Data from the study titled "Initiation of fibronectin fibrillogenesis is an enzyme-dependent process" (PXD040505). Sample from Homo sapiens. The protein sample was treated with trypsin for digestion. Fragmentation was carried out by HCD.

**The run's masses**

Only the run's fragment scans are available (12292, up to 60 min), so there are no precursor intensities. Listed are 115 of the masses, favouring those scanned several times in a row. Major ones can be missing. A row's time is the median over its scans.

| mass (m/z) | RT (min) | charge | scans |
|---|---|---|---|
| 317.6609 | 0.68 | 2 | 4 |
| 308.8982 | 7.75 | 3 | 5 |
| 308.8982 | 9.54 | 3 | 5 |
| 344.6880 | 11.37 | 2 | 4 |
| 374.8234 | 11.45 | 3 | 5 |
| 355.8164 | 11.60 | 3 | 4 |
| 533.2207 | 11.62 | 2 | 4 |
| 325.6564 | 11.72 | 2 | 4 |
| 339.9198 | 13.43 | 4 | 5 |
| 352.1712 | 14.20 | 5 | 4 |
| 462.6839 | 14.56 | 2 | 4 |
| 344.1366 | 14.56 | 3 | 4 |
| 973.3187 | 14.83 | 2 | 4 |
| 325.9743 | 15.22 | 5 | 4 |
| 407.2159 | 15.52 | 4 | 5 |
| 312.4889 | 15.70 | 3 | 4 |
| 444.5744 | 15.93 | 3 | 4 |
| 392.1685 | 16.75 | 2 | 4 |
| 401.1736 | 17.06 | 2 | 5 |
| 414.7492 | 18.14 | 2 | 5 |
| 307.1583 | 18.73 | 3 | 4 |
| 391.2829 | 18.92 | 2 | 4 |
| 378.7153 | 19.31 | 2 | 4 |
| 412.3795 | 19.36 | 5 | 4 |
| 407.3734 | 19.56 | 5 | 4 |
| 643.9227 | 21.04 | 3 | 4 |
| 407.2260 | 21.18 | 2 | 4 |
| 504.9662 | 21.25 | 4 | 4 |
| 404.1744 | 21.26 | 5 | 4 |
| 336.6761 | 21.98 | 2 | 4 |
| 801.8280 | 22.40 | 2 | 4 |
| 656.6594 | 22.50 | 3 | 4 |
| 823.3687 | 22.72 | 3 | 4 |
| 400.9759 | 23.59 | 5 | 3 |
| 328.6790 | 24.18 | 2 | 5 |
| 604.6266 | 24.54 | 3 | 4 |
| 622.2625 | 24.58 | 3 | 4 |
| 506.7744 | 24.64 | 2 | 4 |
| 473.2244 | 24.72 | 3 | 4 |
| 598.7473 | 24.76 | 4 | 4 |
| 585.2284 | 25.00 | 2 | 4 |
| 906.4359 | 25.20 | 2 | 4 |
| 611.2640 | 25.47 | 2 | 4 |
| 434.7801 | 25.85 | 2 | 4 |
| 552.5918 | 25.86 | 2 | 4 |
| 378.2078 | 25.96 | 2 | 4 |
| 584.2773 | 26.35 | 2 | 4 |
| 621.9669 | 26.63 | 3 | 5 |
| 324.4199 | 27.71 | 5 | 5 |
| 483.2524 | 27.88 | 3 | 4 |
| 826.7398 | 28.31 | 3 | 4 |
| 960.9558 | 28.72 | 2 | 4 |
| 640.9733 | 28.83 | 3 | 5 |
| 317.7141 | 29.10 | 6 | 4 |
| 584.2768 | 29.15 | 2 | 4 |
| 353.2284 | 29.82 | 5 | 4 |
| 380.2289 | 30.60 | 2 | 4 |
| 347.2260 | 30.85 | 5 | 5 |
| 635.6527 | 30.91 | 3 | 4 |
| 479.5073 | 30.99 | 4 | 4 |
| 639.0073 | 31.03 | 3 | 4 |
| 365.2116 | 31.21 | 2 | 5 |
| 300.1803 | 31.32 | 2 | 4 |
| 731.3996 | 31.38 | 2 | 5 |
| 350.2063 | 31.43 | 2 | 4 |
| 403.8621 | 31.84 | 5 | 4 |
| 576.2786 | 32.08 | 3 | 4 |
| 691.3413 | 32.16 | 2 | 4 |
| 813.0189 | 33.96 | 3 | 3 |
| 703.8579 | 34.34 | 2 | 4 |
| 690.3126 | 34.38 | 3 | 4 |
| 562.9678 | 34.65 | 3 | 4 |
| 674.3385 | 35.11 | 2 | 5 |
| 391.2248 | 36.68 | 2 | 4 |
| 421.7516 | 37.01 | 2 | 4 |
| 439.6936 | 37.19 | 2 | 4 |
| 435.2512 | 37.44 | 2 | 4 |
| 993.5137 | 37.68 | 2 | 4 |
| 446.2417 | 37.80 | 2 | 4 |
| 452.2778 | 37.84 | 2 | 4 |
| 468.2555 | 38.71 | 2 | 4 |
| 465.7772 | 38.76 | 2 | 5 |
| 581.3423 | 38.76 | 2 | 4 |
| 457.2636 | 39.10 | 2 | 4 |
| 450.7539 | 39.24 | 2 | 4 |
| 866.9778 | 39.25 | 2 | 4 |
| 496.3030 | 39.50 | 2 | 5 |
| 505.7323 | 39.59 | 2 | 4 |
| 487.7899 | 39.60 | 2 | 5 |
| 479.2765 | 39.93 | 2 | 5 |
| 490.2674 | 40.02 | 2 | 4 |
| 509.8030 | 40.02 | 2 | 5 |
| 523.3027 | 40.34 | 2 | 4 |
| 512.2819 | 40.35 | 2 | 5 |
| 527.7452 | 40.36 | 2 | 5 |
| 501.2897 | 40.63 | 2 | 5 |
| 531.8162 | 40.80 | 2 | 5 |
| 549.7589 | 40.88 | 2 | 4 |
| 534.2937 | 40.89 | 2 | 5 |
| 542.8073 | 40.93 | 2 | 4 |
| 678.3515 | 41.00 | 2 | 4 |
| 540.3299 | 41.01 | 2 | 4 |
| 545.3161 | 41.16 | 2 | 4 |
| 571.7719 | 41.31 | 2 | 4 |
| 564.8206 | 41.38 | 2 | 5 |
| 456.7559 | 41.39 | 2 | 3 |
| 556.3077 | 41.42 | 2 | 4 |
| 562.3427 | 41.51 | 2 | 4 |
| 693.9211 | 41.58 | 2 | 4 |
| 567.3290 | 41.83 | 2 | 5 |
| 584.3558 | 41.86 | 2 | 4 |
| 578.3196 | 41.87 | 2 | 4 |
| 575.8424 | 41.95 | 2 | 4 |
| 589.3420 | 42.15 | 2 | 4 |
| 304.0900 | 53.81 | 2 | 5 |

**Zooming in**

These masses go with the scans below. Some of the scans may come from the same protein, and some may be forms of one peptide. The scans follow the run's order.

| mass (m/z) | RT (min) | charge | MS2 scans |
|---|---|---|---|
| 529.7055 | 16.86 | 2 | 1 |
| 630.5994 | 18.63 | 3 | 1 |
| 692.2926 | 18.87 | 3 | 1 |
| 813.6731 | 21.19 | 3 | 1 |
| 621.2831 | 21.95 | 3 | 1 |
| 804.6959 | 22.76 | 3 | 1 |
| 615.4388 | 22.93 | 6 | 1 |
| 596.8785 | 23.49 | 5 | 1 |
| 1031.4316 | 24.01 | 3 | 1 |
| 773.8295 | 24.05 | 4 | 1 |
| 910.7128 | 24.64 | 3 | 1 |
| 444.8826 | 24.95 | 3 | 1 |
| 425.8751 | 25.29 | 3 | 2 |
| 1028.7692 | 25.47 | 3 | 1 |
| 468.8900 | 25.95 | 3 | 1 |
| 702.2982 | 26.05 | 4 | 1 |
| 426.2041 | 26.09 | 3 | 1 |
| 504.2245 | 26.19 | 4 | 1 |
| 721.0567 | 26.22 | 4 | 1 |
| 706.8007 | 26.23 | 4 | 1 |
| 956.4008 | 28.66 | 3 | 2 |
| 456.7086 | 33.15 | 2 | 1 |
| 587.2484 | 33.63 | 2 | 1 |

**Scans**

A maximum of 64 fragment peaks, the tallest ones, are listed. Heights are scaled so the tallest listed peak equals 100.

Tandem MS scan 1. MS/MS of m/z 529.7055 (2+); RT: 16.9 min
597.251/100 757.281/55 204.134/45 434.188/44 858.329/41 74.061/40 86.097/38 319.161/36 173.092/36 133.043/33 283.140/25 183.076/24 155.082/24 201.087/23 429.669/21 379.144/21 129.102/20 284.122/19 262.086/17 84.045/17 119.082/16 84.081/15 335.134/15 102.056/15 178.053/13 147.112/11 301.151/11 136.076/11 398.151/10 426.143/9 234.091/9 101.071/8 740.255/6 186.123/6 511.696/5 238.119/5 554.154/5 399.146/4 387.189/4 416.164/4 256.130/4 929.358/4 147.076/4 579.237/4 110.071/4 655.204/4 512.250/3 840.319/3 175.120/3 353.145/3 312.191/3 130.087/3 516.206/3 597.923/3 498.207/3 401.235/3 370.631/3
Assigned peaks:
597.251: y5
757.281: y6
204.134: y2
434.188: y4
858.329: y7
74.061: T immonium
319.161: y3
173.092: a2
133.043: C(cam) immonium
183.076: b2-H2O
201.087: b2
429.669: y7^2+
379.144: y6^2+
129.102: y1-H2O
284.122: b3-H2O
262.086: int TC[+57.0215]
84.045: E-H2O immonium
84.081: K-NH3 immonium
102.056: a1
147.112: y1
301.151: y3-H2O
136.076: Y immonium
234.091: int TC[+57.0215]-CO
740.255: b6
186.123: y2-H2O
554.154: int C[+57.0215]YDD
929.358: y8
579.237: y5-H2O
840.319: y7-H2O
130.087: y1-NH3
370.631: y6-NH3^2+
Proposed peptide: EATC[+57.0215]YDDGK (firm)

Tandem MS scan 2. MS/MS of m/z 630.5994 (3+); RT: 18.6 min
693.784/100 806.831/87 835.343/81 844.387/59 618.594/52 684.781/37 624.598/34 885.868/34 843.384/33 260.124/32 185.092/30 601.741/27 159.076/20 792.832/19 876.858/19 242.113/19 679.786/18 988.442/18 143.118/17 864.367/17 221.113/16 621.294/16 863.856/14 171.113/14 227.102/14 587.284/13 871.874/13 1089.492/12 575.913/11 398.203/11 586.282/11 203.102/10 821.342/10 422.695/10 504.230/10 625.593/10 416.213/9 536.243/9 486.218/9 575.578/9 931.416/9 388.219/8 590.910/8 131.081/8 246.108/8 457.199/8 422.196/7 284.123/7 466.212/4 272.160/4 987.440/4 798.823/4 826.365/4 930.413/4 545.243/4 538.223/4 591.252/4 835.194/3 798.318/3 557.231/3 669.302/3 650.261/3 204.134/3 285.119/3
Assigned peaks:
693.784: b12^2+
806.831: b14^2+
835.343: b15^2+
684.781: b12-H2O^2+
624.598: precursor-H2O^3+
885.868: b16^2+
260.124: y3-H2O
185.092: int PS
601.741: b10^2+
159.076: int GT
876.858: b16-H2O^2+
221.113: y2
227.102: int EP
587.284: int NC[+57.0215]RR
203.102: y2-H2O
504.230: y5
486.218: y5-H2O
131.081: int GT-CO
284.123: int GEP
798.823: b14-NH3^2+ M+1
798.318: b14-NH3^2+
Proposed peptide: C[+57.0215]DNC[+57.0215]RRPGGEPSPEGTT (good)

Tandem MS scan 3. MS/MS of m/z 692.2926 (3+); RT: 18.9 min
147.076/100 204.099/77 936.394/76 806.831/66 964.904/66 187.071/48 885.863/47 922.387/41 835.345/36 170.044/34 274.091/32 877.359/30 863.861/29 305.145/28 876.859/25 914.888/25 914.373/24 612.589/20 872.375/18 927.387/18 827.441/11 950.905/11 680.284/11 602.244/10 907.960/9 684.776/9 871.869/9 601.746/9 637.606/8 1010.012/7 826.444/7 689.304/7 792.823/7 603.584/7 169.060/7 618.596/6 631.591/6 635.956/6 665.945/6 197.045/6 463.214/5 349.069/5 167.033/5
Against scan 2, the neutral mass is about 185.08 Da heavier. The peaks in common include scan 2's b10^2+, b14^2+, b15^2+ and b16^2+. Shifted by that mass: scan 2's y5 to 689.304 (y7 here).
Assigned peaks:
147.076: y1
204.099: y2
936.394: b17^2+
806.831: b14^2+
964.904: b18^2+
187.071: y2-NH3
885.863: b16^2+
835.345: b15^2+
877.359: b16-NH3^2+
305.145: y3
876.859: b16-H2O^2+
927.387: b17-H2O^2+
602.244: b10^2+ M+1
684.776: b12-H2O^2+
601.746: b10^2+
689.304: y7
463.214: y5
Proposed peptide: C[+57.0215]DNC[+57.0215]RRPGGEPSPEGTTGQ (good)

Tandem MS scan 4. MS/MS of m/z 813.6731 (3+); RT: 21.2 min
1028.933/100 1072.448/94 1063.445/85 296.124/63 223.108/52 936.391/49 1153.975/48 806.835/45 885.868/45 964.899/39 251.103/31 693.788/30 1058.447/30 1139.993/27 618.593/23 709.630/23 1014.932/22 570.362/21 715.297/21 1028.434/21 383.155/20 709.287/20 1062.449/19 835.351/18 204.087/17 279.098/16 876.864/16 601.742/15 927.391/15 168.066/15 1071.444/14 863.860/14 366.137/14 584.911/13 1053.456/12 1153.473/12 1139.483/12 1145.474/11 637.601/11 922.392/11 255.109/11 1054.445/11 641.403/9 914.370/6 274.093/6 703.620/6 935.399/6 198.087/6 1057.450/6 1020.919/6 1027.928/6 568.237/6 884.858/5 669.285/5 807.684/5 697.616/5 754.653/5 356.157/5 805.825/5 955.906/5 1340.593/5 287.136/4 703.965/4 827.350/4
Compared with scan 3, the neutral mass is about 364.14 Da heavier. Shared peaks include that scan's b10^2+, b14^2+, b15^2+, b16^2+, b17^2+ and b18^2+. Shifted by that mass: scan 3's y2 to 568.237 (y5 here), y3 to 669.285 (y6 here), y5 to 827.350 (y8 here), y7 to 1053.456 (y10 here).
Assigned peaks:
1028.933: b19^2+
1072.448: b20^2+
1063.445: b20-H2O^2+
296.124: y2
223.108: int SY-CO
936.391: b17^2+
1153.975: b21^2+
806.835: b14^2+
885.868: b16^2+
964.899: b18^2+
251.103: int SY
693.788: b12^2+
1139.993: y21^2+
383.155: y3
835.351: b15^2+
279.098: y2-NH3
876.864: b16-H2O^2+
601.742: b10^2+
927.391: b17-H2O^2+
1053.456: y10
1145.474: b21-NH3^2+
568.237: y5
669.285: y6
955.906: b18-H2O^2+
287.136: int TGQ
827.350: y8
Proposed peptide: C[+57.0215]DNC[+57.0215]RRPGGEPSPEGTTGQSYN (firm)

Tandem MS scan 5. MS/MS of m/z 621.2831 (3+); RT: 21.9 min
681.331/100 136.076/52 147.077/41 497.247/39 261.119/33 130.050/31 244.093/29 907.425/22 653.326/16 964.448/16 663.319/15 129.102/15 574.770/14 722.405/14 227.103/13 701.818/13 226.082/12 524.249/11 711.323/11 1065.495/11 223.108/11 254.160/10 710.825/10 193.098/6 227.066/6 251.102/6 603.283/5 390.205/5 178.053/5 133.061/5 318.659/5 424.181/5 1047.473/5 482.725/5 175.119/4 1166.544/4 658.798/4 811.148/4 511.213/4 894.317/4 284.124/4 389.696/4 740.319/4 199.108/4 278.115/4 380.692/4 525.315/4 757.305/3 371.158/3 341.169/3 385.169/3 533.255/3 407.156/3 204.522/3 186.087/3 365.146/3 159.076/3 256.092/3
Assigned peaks:
681.331: b7
136.076: Y immonium
147.077: y1
497.247: b5
261.119: y2
130.050: y1-NH3
244.093: y2-NH3
907.425: b9
964.448: b10
663.319: b7-H2O
574.770: b12-H2O^2+
227.103: int EP
524.249: b11-H2O^2+
711.323: b15-NH3^2+
1065.495: b11
223.108: int SY-CO
254.160: b2
710.825: b15-H2O^2+
251.102: int SY
603.283: b13-H2O^2+
424.181: y3
482.725: b10^2+
1166.544: b12
511.213: y4
284.124: int GEP
389.696: b8^2+
199.108: int EP-CO
278.115: int YN
380.692: b8-H2O^2+
371.158: int GEPS
341.169: b7^2+
385.169: int PEGT
533.255: b11^2+
407.156: y3-NH3
186.087: int GQ
365.146: int SYN
159.076: int GT
Proposed peptide: RPGGEPSPEGTTGQSYNQ (firm)

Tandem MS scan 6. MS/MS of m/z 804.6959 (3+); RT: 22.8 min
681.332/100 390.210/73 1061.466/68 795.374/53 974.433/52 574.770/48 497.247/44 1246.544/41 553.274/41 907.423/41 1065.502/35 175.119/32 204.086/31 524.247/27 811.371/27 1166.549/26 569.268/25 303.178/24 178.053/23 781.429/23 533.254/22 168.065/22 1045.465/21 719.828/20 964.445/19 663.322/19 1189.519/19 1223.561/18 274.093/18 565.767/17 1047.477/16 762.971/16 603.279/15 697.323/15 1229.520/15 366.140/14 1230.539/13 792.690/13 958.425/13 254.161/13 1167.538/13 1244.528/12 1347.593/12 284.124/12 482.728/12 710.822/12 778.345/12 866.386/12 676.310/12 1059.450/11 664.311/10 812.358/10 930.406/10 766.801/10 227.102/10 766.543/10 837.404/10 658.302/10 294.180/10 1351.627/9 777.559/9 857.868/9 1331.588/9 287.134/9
Assigned peaks: no assignments
Proposed peptide: no reliable match

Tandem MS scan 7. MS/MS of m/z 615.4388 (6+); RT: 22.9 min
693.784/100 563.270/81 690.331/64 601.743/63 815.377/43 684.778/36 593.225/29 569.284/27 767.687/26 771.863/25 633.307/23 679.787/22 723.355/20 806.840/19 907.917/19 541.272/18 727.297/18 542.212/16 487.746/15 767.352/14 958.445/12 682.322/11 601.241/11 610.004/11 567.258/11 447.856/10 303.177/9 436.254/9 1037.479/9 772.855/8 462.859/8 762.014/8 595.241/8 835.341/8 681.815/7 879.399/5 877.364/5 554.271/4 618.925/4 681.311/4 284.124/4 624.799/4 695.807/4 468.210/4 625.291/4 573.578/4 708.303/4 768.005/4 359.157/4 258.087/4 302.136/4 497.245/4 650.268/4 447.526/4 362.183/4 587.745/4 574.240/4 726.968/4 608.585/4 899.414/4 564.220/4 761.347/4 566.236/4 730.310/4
Assigned peaks:
693.784: b12^2+
690.331: y10^2+
601.743: b10^2+
815.377: y12^2+
684.778: b12-H2O^2+
593.225: b10-NH3^2+
569.284: y8^2+
767.687: y19^3+ M+1
771.863: y11^2+
633.307: y9^2+
806.840: b14^2+
907.917: y14^2+
487.746: y7^2+
767.352: y19^3+
958.445: y15^2+
682.322: y10-NH3^2+ M+1
303.177: y2
1037.479: y17^2+
462.859: b12^3+
835.341: b15^2+
681.815: y10-NH3^2+
879.399: y13^2+
284.124: int GEP
624.799: y9-NH3^2+
468.210: int PSPEG
650.268: b11^2+
899.414: y14-NH3^2+
Proposed peptide: C[+57.0215]DNC[+57.0215]RRPGGEPSPEGTTGQSYNQYSQRYHQR selected as M+2 (firm)

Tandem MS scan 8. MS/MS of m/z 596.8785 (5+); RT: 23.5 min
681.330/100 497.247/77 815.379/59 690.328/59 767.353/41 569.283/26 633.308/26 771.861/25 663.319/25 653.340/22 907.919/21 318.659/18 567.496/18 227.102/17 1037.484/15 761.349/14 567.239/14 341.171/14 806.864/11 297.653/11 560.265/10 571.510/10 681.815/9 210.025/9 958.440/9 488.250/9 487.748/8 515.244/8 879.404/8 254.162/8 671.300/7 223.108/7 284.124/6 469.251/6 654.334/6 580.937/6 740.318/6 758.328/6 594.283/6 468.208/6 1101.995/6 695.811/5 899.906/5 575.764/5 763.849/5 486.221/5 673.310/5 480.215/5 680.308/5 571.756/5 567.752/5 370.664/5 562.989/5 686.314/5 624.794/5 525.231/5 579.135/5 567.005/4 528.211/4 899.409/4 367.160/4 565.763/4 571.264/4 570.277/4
Compared with scan 5, this peptide measures about 1118.53 Da heavier. Shared peaks include that scan's b2, b5, b7 and b7^2+.
Assigned peaks:
681.330: b7
497.247: b5
815.379: y12^2+
690.328: y10^2+
767.353: y19^3+
569.283: y8^2+
633.308: y9^2+
771.861: y11^2+
663.319: b7-H2O
907.919: y14^2+
227.102: int EP
1037.484: y17^2+
761.349: b8-NH3
341.171: b7^2+
806.864: y12-NH3^2+
297.653: b6^2+
681.815: y10-NH3^2+
958.440: y15^2+
488.250: y7^2+ M+1
487.748: y7^2+
879.404: y13^2+
254.162: b2
284.124: int GEP
469.251: a5
468.208: int PSPEG
1101.995: y18^2+
899.906: y14-NH3^2+ M+1
486.221: int PEGTT
480.215: b5-NH3
624.794: y9-NH3^2+
525.231: int PGGEPS
899.409: y14-NH3^2+
Proposed peptide: RPGGEPSPEGTTGQSYNQYSQRYHQR (firm)

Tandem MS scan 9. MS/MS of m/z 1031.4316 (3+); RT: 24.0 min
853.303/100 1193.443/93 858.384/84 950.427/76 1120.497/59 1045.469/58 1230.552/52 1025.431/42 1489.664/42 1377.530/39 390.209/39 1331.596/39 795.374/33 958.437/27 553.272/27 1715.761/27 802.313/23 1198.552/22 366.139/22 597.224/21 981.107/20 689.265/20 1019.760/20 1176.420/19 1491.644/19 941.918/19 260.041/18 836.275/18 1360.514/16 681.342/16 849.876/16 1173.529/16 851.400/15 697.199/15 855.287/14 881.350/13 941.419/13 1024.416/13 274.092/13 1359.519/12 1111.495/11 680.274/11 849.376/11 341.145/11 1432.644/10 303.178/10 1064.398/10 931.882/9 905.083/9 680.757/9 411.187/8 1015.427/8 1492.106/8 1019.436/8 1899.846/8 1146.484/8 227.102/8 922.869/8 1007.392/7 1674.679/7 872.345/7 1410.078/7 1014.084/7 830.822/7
Assigned peaks:
853.303: b6
1193.443: b10
858.384: y15^2+
950.427: y17^2+
1120.497: y21^2+
1045.469: y8
1230.552: y10
1025.431: precursor-H2O^3+
1489.664: y13
1377.530: b12
390.209: y3
1331.596: y11
795.374: y6
958.437: y7
553.272: y4
1715.761: y15
802.313: b14^2+
1198.552: y22^2+
597.224: b10^2+
689.265: b12^2+
1176.420: b10-NH3
941.918: y17-NH3^2+
836.275: b6-NH3
1360.514: b12-H2O M+1
849.876: y15-NH3^2+
1173.529: y9
697.199: b5
881.350: b16^2+
941.419: y7-NH3
1024.416: b19^2+
1359.519: b12-H2O
1111.495: y21-H2O^2+
849.376: y15-H2O^2+
341.145: int PGGE
1432.644: y12
303.178: y2
1064.398: b9
931.882: b17^2+
680.757: b12-NH3^2+
411.187: int EPSP
1899.846: y17
227.102: int EP
922.869: b17-H2O^2+
872.345: b16-H2O^2+
830.822: b15^2+
Proposed peptide: C[+57.0215]DNC[+47.9847]RRPGGEPSPEGTTGQSYNQYSQR (good)

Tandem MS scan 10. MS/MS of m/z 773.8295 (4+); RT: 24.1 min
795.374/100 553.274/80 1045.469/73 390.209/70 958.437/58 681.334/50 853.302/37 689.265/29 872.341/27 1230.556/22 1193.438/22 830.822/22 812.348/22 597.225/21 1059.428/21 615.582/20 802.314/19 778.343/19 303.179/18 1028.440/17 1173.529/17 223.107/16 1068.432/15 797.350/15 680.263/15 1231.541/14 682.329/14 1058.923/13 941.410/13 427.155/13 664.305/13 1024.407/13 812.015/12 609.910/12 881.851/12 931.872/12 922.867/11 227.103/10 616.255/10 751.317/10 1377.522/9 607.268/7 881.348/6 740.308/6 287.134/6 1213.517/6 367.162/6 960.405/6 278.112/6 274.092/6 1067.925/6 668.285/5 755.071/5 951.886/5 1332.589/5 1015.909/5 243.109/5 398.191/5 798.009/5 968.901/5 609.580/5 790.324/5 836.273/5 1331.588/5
The same neutral mass as scan 9, at another charge and at about the same time. A modification may sit on another residue here, which would move the fragments between the two sites. Recurring here: that scan's y3, y4, y6, y7, y8, y9, y10 and y11.
Assigned peaks:
795.374: y6
553.274: y4
1045.469: y8
390.209: y3
958.437: y7
681.334: y5
853.302: b6
689.265: b12^2+
872.341: b16-H2O^2+
1230.556: y10
1193.438: b10
830.822: b15^2+
597.225: b10^2+
1059.428: b20-H2O^2+ M+1
802.314: b14^2+
778.343: y6-NH3
303.179: y2
1028.440: y8-NH3
1173.529: y9
680.263: b12-H2O^2+
1058.923: b20-H2O^2+
941.410: y7-NH3
427.155: b6^2+
664.305: y5-NH3
1024.407: b19^2+
881.851: b16^2+ M+1
931.872: b17^2+
922.867: b17-H2O^2+
227.103: int EP
1377.522: b12
607.268: y10-NH3^2+
881.348: b16^2+
287.134: int TGQ
1213.517: y10-NH3
278.112: int YN
1067.925: b20^2+
1332.589: y11 M+1
1015.909: b19-NH3^2+
243.109: int NQ
398.191: y6^2+
836.273: b6-NH3
1331.588: y11
Proposed peptide: C[+47.9847]DNC[+57.0215]RRPGGEPSPEGTTGQSYNQYSQR (fair)

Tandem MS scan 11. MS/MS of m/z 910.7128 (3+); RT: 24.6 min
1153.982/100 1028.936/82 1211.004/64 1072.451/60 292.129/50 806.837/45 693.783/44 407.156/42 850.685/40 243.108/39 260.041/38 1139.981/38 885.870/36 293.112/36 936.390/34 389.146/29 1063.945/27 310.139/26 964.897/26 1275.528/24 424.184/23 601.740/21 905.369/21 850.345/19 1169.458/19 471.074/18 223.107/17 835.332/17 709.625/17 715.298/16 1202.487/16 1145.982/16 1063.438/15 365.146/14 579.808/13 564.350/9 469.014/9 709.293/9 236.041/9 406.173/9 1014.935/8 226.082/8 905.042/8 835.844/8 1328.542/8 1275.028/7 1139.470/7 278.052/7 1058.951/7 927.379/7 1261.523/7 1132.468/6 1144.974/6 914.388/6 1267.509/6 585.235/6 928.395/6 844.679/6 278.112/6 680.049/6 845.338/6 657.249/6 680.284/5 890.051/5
Relative to scan 4, this peptide measures about 291.12 Da heavier. Shared peaks include scan 4's b14^2+, b15^2+, b16^2+, b17^2+, b18^2+, b19^2+, b20^2+ and b21^2+.
Assigned peaks:
1153.982: b21^2+
1028.936: b19^2+
1211.004: b22^2+
1072.451: b20^2+
292.129: y2-H2O
806.837: b14^2+
693.783: b12^2+
407.156: y3-NH3
243.108: int NQ
885.870: b16^2+
293.112: y2-NH3
936.390: b17^2+
1063.945: b20-NH3^2+
310.139: y2
964.897: b18^2+
424.184: y3
601.740: b10^2+
905.369: precursor-NH3^3+ M+1
835.332: b15^2+
1202.487: b10
1063.438: b20-H2O^2+
365.146: int SYN
406.173: y3-H2O
905.042: precursor-NH3^3+
1275.028: b23^2+
927.379: b17-H2O^2+
1144.974: b21-H2O^2+
278.112: int YN
657.249: y5-NH3
Proposed peptide: C[+57.0215]DNC[+57.0215]RRPGGEPSPEGTTGQSYNQY (firm)

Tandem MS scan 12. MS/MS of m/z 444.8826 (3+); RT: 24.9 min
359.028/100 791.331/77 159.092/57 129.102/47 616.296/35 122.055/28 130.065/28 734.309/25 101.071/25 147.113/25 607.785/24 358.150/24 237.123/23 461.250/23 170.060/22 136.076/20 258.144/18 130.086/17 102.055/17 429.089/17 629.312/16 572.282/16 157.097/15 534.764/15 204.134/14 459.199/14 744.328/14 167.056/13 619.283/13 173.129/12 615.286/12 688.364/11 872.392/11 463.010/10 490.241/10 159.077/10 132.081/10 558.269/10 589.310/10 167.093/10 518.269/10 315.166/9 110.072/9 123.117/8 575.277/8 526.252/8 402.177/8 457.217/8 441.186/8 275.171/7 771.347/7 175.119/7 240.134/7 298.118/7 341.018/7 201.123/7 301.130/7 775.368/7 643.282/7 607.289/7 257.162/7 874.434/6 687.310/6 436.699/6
Assigned peaks:
159.092: W immonium
129.102: y1-H2O
616.296: y9^2+
101.071: Q immonium
147.113: y1
607.785: y9-NH3^2+
237.123: a2
461.250: y3
136.076: Y immonium
258.144: y2-NH3
130.086: y1-NH3
102.055: E immonium
572.282: y4-NH3
534.764: y8^2+
459.199: b3
744.328: b6
615.286: b5
872.392: b7
558.269: b4
589.310: y4
110.072: H immonium
526.252: y8-NH3^2+
457.217: int YH[+57.0215]V
441.186: b3-H2O
275.171: y2
775.368: y6
607.289: y9-H2O^2+
257.162: y2-H2O
874.434: y7
436.699: b7^2+
Proposed peptide: TYH[+57.0215]VGEQWQK (good)

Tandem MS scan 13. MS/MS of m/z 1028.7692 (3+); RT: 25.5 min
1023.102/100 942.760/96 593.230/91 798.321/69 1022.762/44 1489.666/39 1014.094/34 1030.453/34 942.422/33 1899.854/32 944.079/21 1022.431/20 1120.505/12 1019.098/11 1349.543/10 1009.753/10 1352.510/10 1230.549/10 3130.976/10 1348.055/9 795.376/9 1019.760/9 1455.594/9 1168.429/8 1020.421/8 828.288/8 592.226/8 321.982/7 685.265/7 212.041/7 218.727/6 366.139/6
Assigned peaks:
1023.102: precursor-NH3^3+
593.230: b10^2+
798.321: b14^2+
1022.762: precursor-H2O^3+
1489.666: y13
1899.854: y17
1120.505: y21^2+
1352.510: b12-NH3
1230.549: y10
1348.055: b24^2+
795.376: y6
1455.594: b26^2+
1168.429: b10-NH3
1020.421: b19^2+
828.288: b6-NH3
685.265: b12^2+
Proposed peptide: C[+57.0215]DN[-17.0265]C[+57.0215]RRPGGEPSPEGTTGQSYNQYSQR (speculative)

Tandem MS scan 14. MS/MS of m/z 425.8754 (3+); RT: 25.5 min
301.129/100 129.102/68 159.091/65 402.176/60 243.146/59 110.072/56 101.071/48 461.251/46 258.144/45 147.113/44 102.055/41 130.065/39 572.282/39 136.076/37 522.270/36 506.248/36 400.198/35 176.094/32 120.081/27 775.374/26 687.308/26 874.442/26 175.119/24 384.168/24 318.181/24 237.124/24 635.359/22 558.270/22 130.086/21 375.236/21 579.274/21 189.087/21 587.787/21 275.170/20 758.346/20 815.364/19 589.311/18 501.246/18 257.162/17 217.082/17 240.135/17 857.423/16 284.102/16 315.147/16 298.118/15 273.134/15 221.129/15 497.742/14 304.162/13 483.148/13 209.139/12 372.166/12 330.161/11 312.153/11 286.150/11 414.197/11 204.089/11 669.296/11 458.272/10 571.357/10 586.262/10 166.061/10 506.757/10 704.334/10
Compared with scan 12, this peptide measures about 57.02 Da lighter. The peaks in common include scan 12's y1, y2, y3, y4, y6 and y7. Moved by the same mass: scan 12's b3 to 402.176, b4 to 501.246, b5 to 558.270, b6 to 687.308, b7 to 815.364.
Assigned peaks:
301.129: int YH
129.102: y1-H2O
159.091: W immonium
402.176: b3
110.072: H immonium
101.071: Q immonium
461.251: y3
258.144: y2-NH3
147.113: y1
102.055: E immonium
572.282: y4-NH3
136.076: Y immonium
506.248: y8^2+
400.198: int YHV
775.374: y6
687.308: b6
874.442: y7
384.168: b3-H2O
237.124: a2
558.270: b5
130.086: y1-NH3
579.274: y9-NH3^2+
587.787: y9^2+
275.170: y2
758.346: y6-NH3
815.364: b7
589.311: y4
501.246: b4
257.162: y2-H2O
857.423: y7-NH3
315.147: int QW
273.134: int YH-CO
497.742: y8-NH3^2+
414.197: int VGEQ
669.296: b6-H2O
Proposed peptide: TYHVGEQWQK (firm)

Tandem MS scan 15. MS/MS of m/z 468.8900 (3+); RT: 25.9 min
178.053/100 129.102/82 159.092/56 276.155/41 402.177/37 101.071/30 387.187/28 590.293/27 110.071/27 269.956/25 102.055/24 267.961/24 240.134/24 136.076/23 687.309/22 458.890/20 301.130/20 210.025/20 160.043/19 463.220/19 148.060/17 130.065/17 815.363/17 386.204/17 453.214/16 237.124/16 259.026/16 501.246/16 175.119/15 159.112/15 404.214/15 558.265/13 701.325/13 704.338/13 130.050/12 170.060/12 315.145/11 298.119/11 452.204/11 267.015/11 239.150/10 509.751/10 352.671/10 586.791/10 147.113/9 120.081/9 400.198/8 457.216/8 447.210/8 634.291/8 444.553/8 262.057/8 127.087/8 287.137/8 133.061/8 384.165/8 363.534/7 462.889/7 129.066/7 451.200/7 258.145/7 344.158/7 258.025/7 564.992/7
Against scan 14, this peptide measures about 129.04 Da heavier. Recurring here: that scan's b3, b4, b5, b6 and b7. Moved by the same mass: scan 14's y1 to 276.155 (y2 here), y2 to 404.214 (y3 here), y3 to 590.293 (y4 here).
Assigned peaks:
159.092: W immonium
276.155: y2
402.177: b3
101.071: Q immonium
387.187: y3-NH3
590.293: y4
110.071: H immonium
102.055: E immonium
136.076: Y immonium
687.309: b6
148.060: y1
815.363: b7
386.204: y3-H2O
237.124: a2
501.246: b4
404.214: y3
558.265: b5
701.325: y5-NH3
130.050: y1-H2O
400.198: int YHV
457.216: int YHVG
287.137: y4-NH3^2+
384.165: b3-H2O
462.889: precursor-H2O^3+
258.145: y2-H2O
344.158: b6^2+
Proposed peptide: TYHVGEQWQKE (firm)

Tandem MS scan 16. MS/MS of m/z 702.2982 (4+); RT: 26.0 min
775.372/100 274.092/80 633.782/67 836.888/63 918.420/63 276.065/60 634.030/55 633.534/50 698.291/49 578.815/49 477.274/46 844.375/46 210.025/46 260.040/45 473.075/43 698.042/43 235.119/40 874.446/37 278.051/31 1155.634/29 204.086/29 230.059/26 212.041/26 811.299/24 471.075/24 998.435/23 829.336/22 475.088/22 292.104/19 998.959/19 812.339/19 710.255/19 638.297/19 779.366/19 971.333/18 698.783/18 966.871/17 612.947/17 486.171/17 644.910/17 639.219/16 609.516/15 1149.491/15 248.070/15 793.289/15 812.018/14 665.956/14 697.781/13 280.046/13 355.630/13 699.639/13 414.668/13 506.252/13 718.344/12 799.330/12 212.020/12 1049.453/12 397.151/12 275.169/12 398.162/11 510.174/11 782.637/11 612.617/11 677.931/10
Against scan 12, this peptide measures about 1473.54 Da heavier. The peaks in common include scan 12's y2, y6 and y7.
Assigned peaks:
775.372: y6
633.782: y21^4+ M+1
836.888: y14^2+
918.420: y15^2+
276.065: b2
634.030: y21^4+ M+2
633.534: y21^4+
698.291: precursor-NH3^4+ M+1
844.375: y21^3+
698.042: precursor-NH3^4+
235.119: int PH
874.446: y7
811.299: b7
998.435: y16^2+
710.255: b6
638.297: y10^2+
779.366: y13^2+
971.333: b8
966.871: b16^2+
612.947: y15^3+ M+1
486.171: b8^2+
644.910: b16^3+
639.219: b5
248.070: a2
793.289: b7-H2O
812.018: y20^3+
665.956: y16^3+
697.781: precursor-H2O^4+
355.630: b6^2+
699.639: y17^3+
506.252: y8^2+
718.344: y5
397.151: b7-H2O^2+
275.169: y2
510.174: b4
782.637: b20^3+
612.617: y15^3+
677.931: b17^3+
Proposed peptide: C[+57.0215]DPHEATC[+57.0215]YDD[-18.0106]GKTYHVGEQWQK (fair); C[+57.0215]DPHEATC[+57.0215]YD[-18.0106]DGKTYHVGEQWQK (speculative); C[+57.0215]DPHEATC[+57.0215]YDDGKT[-18.0106]YHVGEQWQK (speculative)
Too few site-determining ions to place the modification firmly.

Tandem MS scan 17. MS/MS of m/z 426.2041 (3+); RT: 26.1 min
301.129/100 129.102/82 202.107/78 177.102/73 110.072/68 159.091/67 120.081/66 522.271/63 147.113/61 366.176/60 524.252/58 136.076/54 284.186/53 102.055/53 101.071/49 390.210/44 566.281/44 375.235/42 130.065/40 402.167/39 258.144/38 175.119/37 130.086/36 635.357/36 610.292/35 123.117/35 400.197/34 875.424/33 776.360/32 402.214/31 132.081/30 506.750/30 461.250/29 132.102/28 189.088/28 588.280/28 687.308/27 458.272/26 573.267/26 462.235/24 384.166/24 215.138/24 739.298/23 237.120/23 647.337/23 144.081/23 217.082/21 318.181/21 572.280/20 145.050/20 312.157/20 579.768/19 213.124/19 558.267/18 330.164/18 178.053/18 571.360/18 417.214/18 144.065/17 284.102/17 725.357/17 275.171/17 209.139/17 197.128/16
Compared with scan 14, this peptide measures about 0.99 Da heavier. The peaks in common include that scan's b5, b6, y1, y2 and y3. Shifted by that mass, divided by the ion's charge: that scan's y6 to 776.360, y7 to 875.424, y8^2+ to 506.750, y9^2+ to 588.280.
Assigned peaks:
129.102: y1-H2O
110.072: H immonium
159.091: W immonium
147.113: y1
136.076: Y immonium
102.055: E immonium
101.071: Q immonium
258.144: y2-NH3
130.086: y1-NH3
400.197: int YHV
875.424: y7
776.360: y6
506.750: y8^2+
461.250: y3
588.280: y9^2+
687.308: b6
573.267: y4-NH3
384.166: b3-H2O
237.120: a2
572.280: y4-H2O
579.768: y9-NH3^2+
558.267: b5
275.171: y2
Proposed peptide: TYHVGEQ[+0.9840]WQK (fair); TYHVGEQWQ[+0.9840]K (speculative)
Too few site-determining ions to place the modification firmly.

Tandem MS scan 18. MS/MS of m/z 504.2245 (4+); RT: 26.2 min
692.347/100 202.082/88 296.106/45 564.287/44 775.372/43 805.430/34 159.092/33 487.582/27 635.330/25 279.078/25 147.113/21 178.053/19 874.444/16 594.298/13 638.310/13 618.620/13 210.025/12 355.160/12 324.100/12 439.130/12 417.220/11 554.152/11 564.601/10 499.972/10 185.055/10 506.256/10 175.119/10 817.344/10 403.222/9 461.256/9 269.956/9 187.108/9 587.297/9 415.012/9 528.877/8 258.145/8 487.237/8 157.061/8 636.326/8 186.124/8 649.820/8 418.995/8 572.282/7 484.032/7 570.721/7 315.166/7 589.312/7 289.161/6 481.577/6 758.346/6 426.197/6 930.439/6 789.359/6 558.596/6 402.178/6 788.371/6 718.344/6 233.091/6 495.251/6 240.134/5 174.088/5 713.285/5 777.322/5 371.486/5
Compared with scan 12, the neutral mass is about 681.24 Da heavier. The peaks in common include scan 12's y1, y3, y4, y6 and y7. Moved by the same mass, divided by the ion's charge: that scan's b7^2+ to 777.322 (b13^2+ here).
Assigned peaks:
296.106: a2
775.372: y6
159.092: W immonium
487.582: y12^3+
147.113: y1
874.444: y7
638.310: y10^2+
618.620: y15^3+
324.100: b2
439.130: b3
554.152: b4
499.972: precursor-NH3^4+
506.256: y8^2+
461.256: y3
258.145: y2-NH3
572.282: y4-NH3
570.721: b9^2+
589.312: y4
758.346: y6-NH3
402.178: int TYH
788.371: y13^2+
718.344: y5
713.285: b12^2+
777.322: b13^2+
Proposed peptide: C[+57.0215]YDDGKTYHVGEQWQK (firm)

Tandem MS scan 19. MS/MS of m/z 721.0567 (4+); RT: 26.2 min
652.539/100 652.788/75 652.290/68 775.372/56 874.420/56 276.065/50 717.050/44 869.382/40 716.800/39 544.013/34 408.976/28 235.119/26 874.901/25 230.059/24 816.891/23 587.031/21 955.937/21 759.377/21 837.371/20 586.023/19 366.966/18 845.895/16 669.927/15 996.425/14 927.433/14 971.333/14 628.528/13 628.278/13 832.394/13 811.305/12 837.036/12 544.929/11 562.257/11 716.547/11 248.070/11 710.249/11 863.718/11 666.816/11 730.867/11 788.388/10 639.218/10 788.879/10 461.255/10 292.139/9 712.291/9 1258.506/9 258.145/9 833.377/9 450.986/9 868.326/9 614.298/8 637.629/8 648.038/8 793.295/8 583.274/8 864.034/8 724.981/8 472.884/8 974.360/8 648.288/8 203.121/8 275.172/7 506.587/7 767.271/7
Assigned peaks:
652.539: y21^4+ M+1
652.788: y21^4+ M+2
652.290: y21^4+
775.372: y5
276.065: b2
717.050: precursor-NH3^4+ M+1
869.382: y21^3+
716.800: precursor-NH3^4+
816.891: y13^2+
955.937: y15^2+
759.377: y12^2+
837.371: y20^3+ M+1
971.333: b8
832.394: y6
811.305: b7
837.036: y20^3+
544.929: y13^3+
716.547: precursor-H2O^4+
248.070: a2
710.249: b6
666.816: y10^2+
730.867: y11^2+
639.218: b5
461.255: y3
258.145: y2-NH3
637.629: y15^3+
793.295: b7-H2O
583.274: y14^3+
275.172: y2
506.587: y12^3+
Proposed peptide: C[+57.0215]DPHEATC[+57.0215]YDDGKTYHVGE[+57.0215]QWQK (tentative); C[+57.0215]DPHEATC[+57.0215]YDDGKTYH[+57.0215]VGEQWQK (speculative)
Too few site-determining ions to place the modification firmly.

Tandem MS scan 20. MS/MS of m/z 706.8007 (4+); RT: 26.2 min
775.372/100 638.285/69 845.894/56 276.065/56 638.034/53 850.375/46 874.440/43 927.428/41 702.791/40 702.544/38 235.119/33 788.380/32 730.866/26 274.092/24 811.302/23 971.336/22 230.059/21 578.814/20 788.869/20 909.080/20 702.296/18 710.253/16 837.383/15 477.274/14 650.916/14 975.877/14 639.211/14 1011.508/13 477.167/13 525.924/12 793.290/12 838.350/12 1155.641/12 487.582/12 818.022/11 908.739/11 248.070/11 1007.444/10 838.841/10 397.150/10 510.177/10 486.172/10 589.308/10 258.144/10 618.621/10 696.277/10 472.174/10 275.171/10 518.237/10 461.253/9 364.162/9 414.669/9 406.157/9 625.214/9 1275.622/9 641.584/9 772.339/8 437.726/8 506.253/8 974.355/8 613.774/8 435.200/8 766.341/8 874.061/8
Relative to scan 18, this peptide measures about 810.30 Da heavier. Shared peaks include that scan's y3, y4, y6, y7, y8^2+, y12^3+, y13^2+ and y15^3+. Shifted by that mass, divided by the ion's charge: that scan's b9^2+ to 975.877 (b16^2+ here).
Assigned peaks:
775.372: y6
638.285: y21^4+ M+1
845.894: y14^2+
276.065: b2
638.034: y21^4+
850.375: y21^3+
874.440: y7
927.428: y15^2+
702.791: precursor-NH3^4+ M+1
702.544: precursor-NH3^4+
235.119: int PH
788.380: y13^2+
730.866: y12^2+
811.302: b7
971.336: b8
702.296: precursor-H2O^4+
710.253: b6
837.383: y14-NH3^2+
650.916: b16^3+
975.877: b16^2+
639.211: b5
1011.508: y8
477.167: b8-H2O^2+
525.924: y13^3+
793.290: b7-H2O
487.582: y12^3+
818.022: y20^3+
248.070: a2
1007.444: y16^2+
397.150: b7-H2O^2+
510.177: b4
486.172: b8^2+
589.308: y4
258.144: y2-NH3
618.621: y15^3+
696.277: int PHEATC[+57.0215]
275.171: y2
461.253: y3
364.162: int PHE
406.157: b7^2+
625.214: b10^2+
1275.622: y10
772.339: y19^3+
437.726: y7^2+
506.253: y8^2+
613.774: y20^4+
435.200: int PHEA
Proposed peptide: C[+57.0215]DPHEATC[+57.0215]YDDGKTYHVGEQWQK (firm)

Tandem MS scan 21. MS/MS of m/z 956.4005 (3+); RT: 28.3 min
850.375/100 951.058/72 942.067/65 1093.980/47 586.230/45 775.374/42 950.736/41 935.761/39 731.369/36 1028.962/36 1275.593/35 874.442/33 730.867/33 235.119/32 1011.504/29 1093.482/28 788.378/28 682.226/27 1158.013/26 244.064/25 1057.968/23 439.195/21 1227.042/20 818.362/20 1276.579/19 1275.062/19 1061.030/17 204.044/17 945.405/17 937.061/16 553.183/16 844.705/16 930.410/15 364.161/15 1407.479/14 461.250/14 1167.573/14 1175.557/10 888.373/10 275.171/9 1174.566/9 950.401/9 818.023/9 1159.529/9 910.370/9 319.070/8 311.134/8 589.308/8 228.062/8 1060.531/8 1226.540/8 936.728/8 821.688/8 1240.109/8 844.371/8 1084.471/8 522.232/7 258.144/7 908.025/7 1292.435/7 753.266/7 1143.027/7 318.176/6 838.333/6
Relative to scan 20, this peptide measures about 43.01 Da heavier. The peaks in common include scan 20's y4, y6, y7, y8, y12^2+, y13^2+, y20^3+ and y21^3+. Moved by the same mass: that scan's b2 to 319.070, b4 to 553.183, b5 to 682.226, b6 to 753.266.
Assigned peaks:
850.375: y21^3+
1093.980: y18^2+ M+1
775.374: y6
950.736: precursor-NH3^3+
731.369: y12^2+ M+1
1275.593: y10
874.442: y7
730.867: y12^2+
1011.504: y8
1093.482: y18^2+
788.378: y13^2+
682.226: b5
1158.013: y19^2+
1057.968: y17^2+
439.195: int HEAT
1227.042: y20^2+ M+1
818.362: y20^3+ M+1
1275.062: y21^2+
204.044: b1
553.183: b4
364.161: int PHE
1407.479: b11
461.250: y3
275.171: y2
1174.566: y9
950.401: precursor-H2O^3+
818.023: y20^3+
319.070: b2
589.308: y4
1226.540: y20^2+
1084.471: y18-H2O^2+
258.144: y2-NH3
1292.435: b10
753.266: b6
Proposed peptide: [+43.0058]-C[+57.0215]DPHEATC[+57.0215]YDDGKTYHVGEQWQK (good)

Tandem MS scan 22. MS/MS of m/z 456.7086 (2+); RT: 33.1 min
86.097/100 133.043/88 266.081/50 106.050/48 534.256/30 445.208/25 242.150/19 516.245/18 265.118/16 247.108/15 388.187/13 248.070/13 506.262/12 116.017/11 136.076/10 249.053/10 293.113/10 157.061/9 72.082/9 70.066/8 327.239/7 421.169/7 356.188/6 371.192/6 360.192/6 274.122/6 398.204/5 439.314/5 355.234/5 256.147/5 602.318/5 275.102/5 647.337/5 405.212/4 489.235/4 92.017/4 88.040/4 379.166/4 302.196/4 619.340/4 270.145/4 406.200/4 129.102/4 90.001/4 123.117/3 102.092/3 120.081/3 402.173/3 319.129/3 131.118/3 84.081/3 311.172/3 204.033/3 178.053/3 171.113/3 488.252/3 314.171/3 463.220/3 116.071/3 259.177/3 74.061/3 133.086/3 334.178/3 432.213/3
Assigned peaks:
86.097: L/I immonium
133.043: C(cam) immonium
266.081: y2
106.050: y1
534.256: b5
445.208: b4-H2O
242.150: int LGA
516.245: b5-H2O
265.118: a2
388.187: b3-H2O
248.070: y2-H2O
506.262: a5
136.076: Y immonium
293.113: b2
274.122: int IC[+57.0215]
355.234: int LGAI
275.102: b2-H2O
647.337: b6
405.212: int YLGA
88.040: y1-H2O
379.166: y3
406.200: b3
171.113: int LG
463.220: b4
334.178: int YLG
Proposed peptide: EYLGAIC[+57.0215]S (firm)

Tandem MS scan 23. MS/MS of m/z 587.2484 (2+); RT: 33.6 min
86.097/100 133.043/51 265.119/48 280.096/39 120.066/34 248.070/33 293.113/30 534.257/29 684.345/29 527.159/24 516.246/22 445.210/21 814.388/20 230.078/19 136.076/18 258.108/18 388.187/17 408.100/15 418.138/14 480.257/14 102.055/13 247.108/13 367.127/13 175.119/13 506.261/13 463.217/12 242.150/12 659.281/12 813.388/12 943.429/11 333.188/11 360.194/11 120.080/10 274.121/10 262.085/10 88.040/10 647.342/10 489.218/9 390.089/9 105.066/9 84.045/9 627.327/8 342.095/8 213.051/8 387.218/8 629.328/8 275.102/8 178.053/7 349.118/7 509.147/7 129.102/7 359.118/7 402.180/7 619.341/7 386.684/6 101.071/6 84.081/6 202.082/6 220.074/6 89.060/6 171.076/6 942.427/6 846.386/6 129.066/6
Against scan 22, the neutral mass is about 261.08 Da heavier. Shared peaks include that scan's b2, b4, b5 and b6. Moved by the same mass: that scan's y1 to 367.127 (y3 here), y2 to 527.159 (y4 here).
Assigned peaks:
86.097: L/I immonium
133.043: C(cam) immonium
265.119: a2
280.096: y2
120.066: y1
248.070: int C[+57.0215]S
293.113: b2
534.257: b5
527.159: y4
516.246: b5-H2O
445.210: b4-H2O
136.076: Y immonium
388.187: b3-H2O
408.100: int C[+57.0215]SC[+57.0215]
102.055: a1
367.127: y3
506.261: a5
463.217: b4
242.150: int LGA
274.121: int IC[+57.0215]
262.085: y2-H2O
647.342: b6
390.089: int C[+57.0215]SC[+57.0215]-H2O
84.045: E-H2O immonium
629.328: b6-H2O
275.102: b2-H2O
349.118: y3-H2O
509.147: y4-H2O
402.180: int GAIC[+57.0215]
619.341: a6
101.071: int GA-CO
220.074: int C[+57.0215]S-CO
129.066: int GA
Proposed peptide: EYLGAIC[+57.0215]SC[+57.0215]T (firm)

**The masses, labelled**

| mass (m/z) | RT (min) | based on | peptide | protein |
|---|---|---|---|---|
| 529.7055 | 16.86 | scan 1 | EATC[+57.0215]YDDGK | FN1 |
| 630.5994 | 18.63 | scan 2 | C[+57.0215]DNC[+57.0215]RRPGGEPSPEGTT | FN1 |
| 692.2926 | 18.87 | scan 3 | C[+57.0215]DNC[+57.0215]RRPGGEPSPEGTTGQ | FN1 |
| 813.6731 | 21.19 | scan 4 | C[+57.0215]DNC[+57.0215]RRPGGEPSPEGTTGQSYN | FN1 |
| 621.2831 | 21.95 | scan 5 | RPGGEPSPEGTTGQSYNQ | FN1 |
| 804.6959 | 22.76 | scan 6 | unlabelled | - |
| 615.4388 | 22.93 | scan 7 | C[+57.0215]DNC[+57.0215]RRPGGEPSPEGTTGQSYNQYSQRYHQR selected as M+2 | FN1 |
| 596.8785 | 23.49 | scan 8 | RPGGEPSPEGTTGQSYNQYSQRYHQR | FN1 |
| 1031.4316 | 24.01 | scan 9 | C[+57.0215]DNC[+47.9847]RRPGGEPSPEGTTGQSYNQYSQR | FN1 |
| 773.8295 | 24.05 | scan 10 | C[+47.9847]DNC[+57.0215]RRPGGEPSPEGTTGQSYNQYSQR (uncertain) | FN1, if the peptide is right |
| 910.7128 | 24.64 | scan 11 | C[+57.0215]DNC[+57.0215]RRPGGEPSPEGTTGQSYNQY | FN1 |
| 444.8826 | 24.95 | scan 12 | TYH[+57.0215]VGEQWQK | FN1 |
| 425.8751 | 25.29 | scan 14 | TYHVGEQWQK | FN1 |
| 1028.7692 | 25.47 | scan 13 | C[+57.0215]DN[-17.0265]C[+57.0215]RRPGGEPSPEGTTGQSYNQYSQR (only a guess) | FN1, if the peptide is right |
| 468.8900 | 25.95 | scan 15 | TYHVGEQWQKE | FN1 |
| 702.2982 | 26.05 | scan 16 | C[+57.0215]DPHEATC[+57.0215]YDD[-18.0106]GKTYHVGEQWQK (site uncertain) | FN1 |
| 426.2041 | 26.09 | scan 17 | TYHVGEQ[+0.9840]WQK (site uncertain) | FN1 |
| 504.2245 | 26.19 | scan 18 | C[+57.0215]YDDGKTYHVGEQWQK | FN1 |
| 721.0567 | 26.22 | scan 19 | C[+57.0215]DPHEATC[+57.0215]YDDGKTYHVGE[+57.0215]QWQK (only a guess) | FN1, if the peptide is right |
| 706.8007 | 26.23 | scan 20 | C[+57.0215]DPHEATC[+57.0215]YDDGKTYHVGEQWQK | FN1 |
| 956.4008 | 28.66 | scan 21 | [+43.0058]-C[+57.0215]DPHEATC[+57.0215]YDDGKTYHVGEQWQK | FN1 |
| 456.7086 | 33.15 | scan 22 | EYLGAIC[+57.0215]S | FN1 |
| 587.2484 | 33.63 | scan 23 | EYLGAIC[+57.0215]SC[+57.0215]T | FN1 |

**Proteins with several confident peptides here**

- Scans 1, 2, 3, 4, 5, 7, 8, 9, 11, 12, 14, 15, 16, 17, 18, 20, 21, 22 and 23: 15 peptides of Fibronectin (FN1, P02751). These scans cover residues 2379-2411 and 2421-2451 of its 2477 residues. Scans 10, 13 and 19 may belong here too.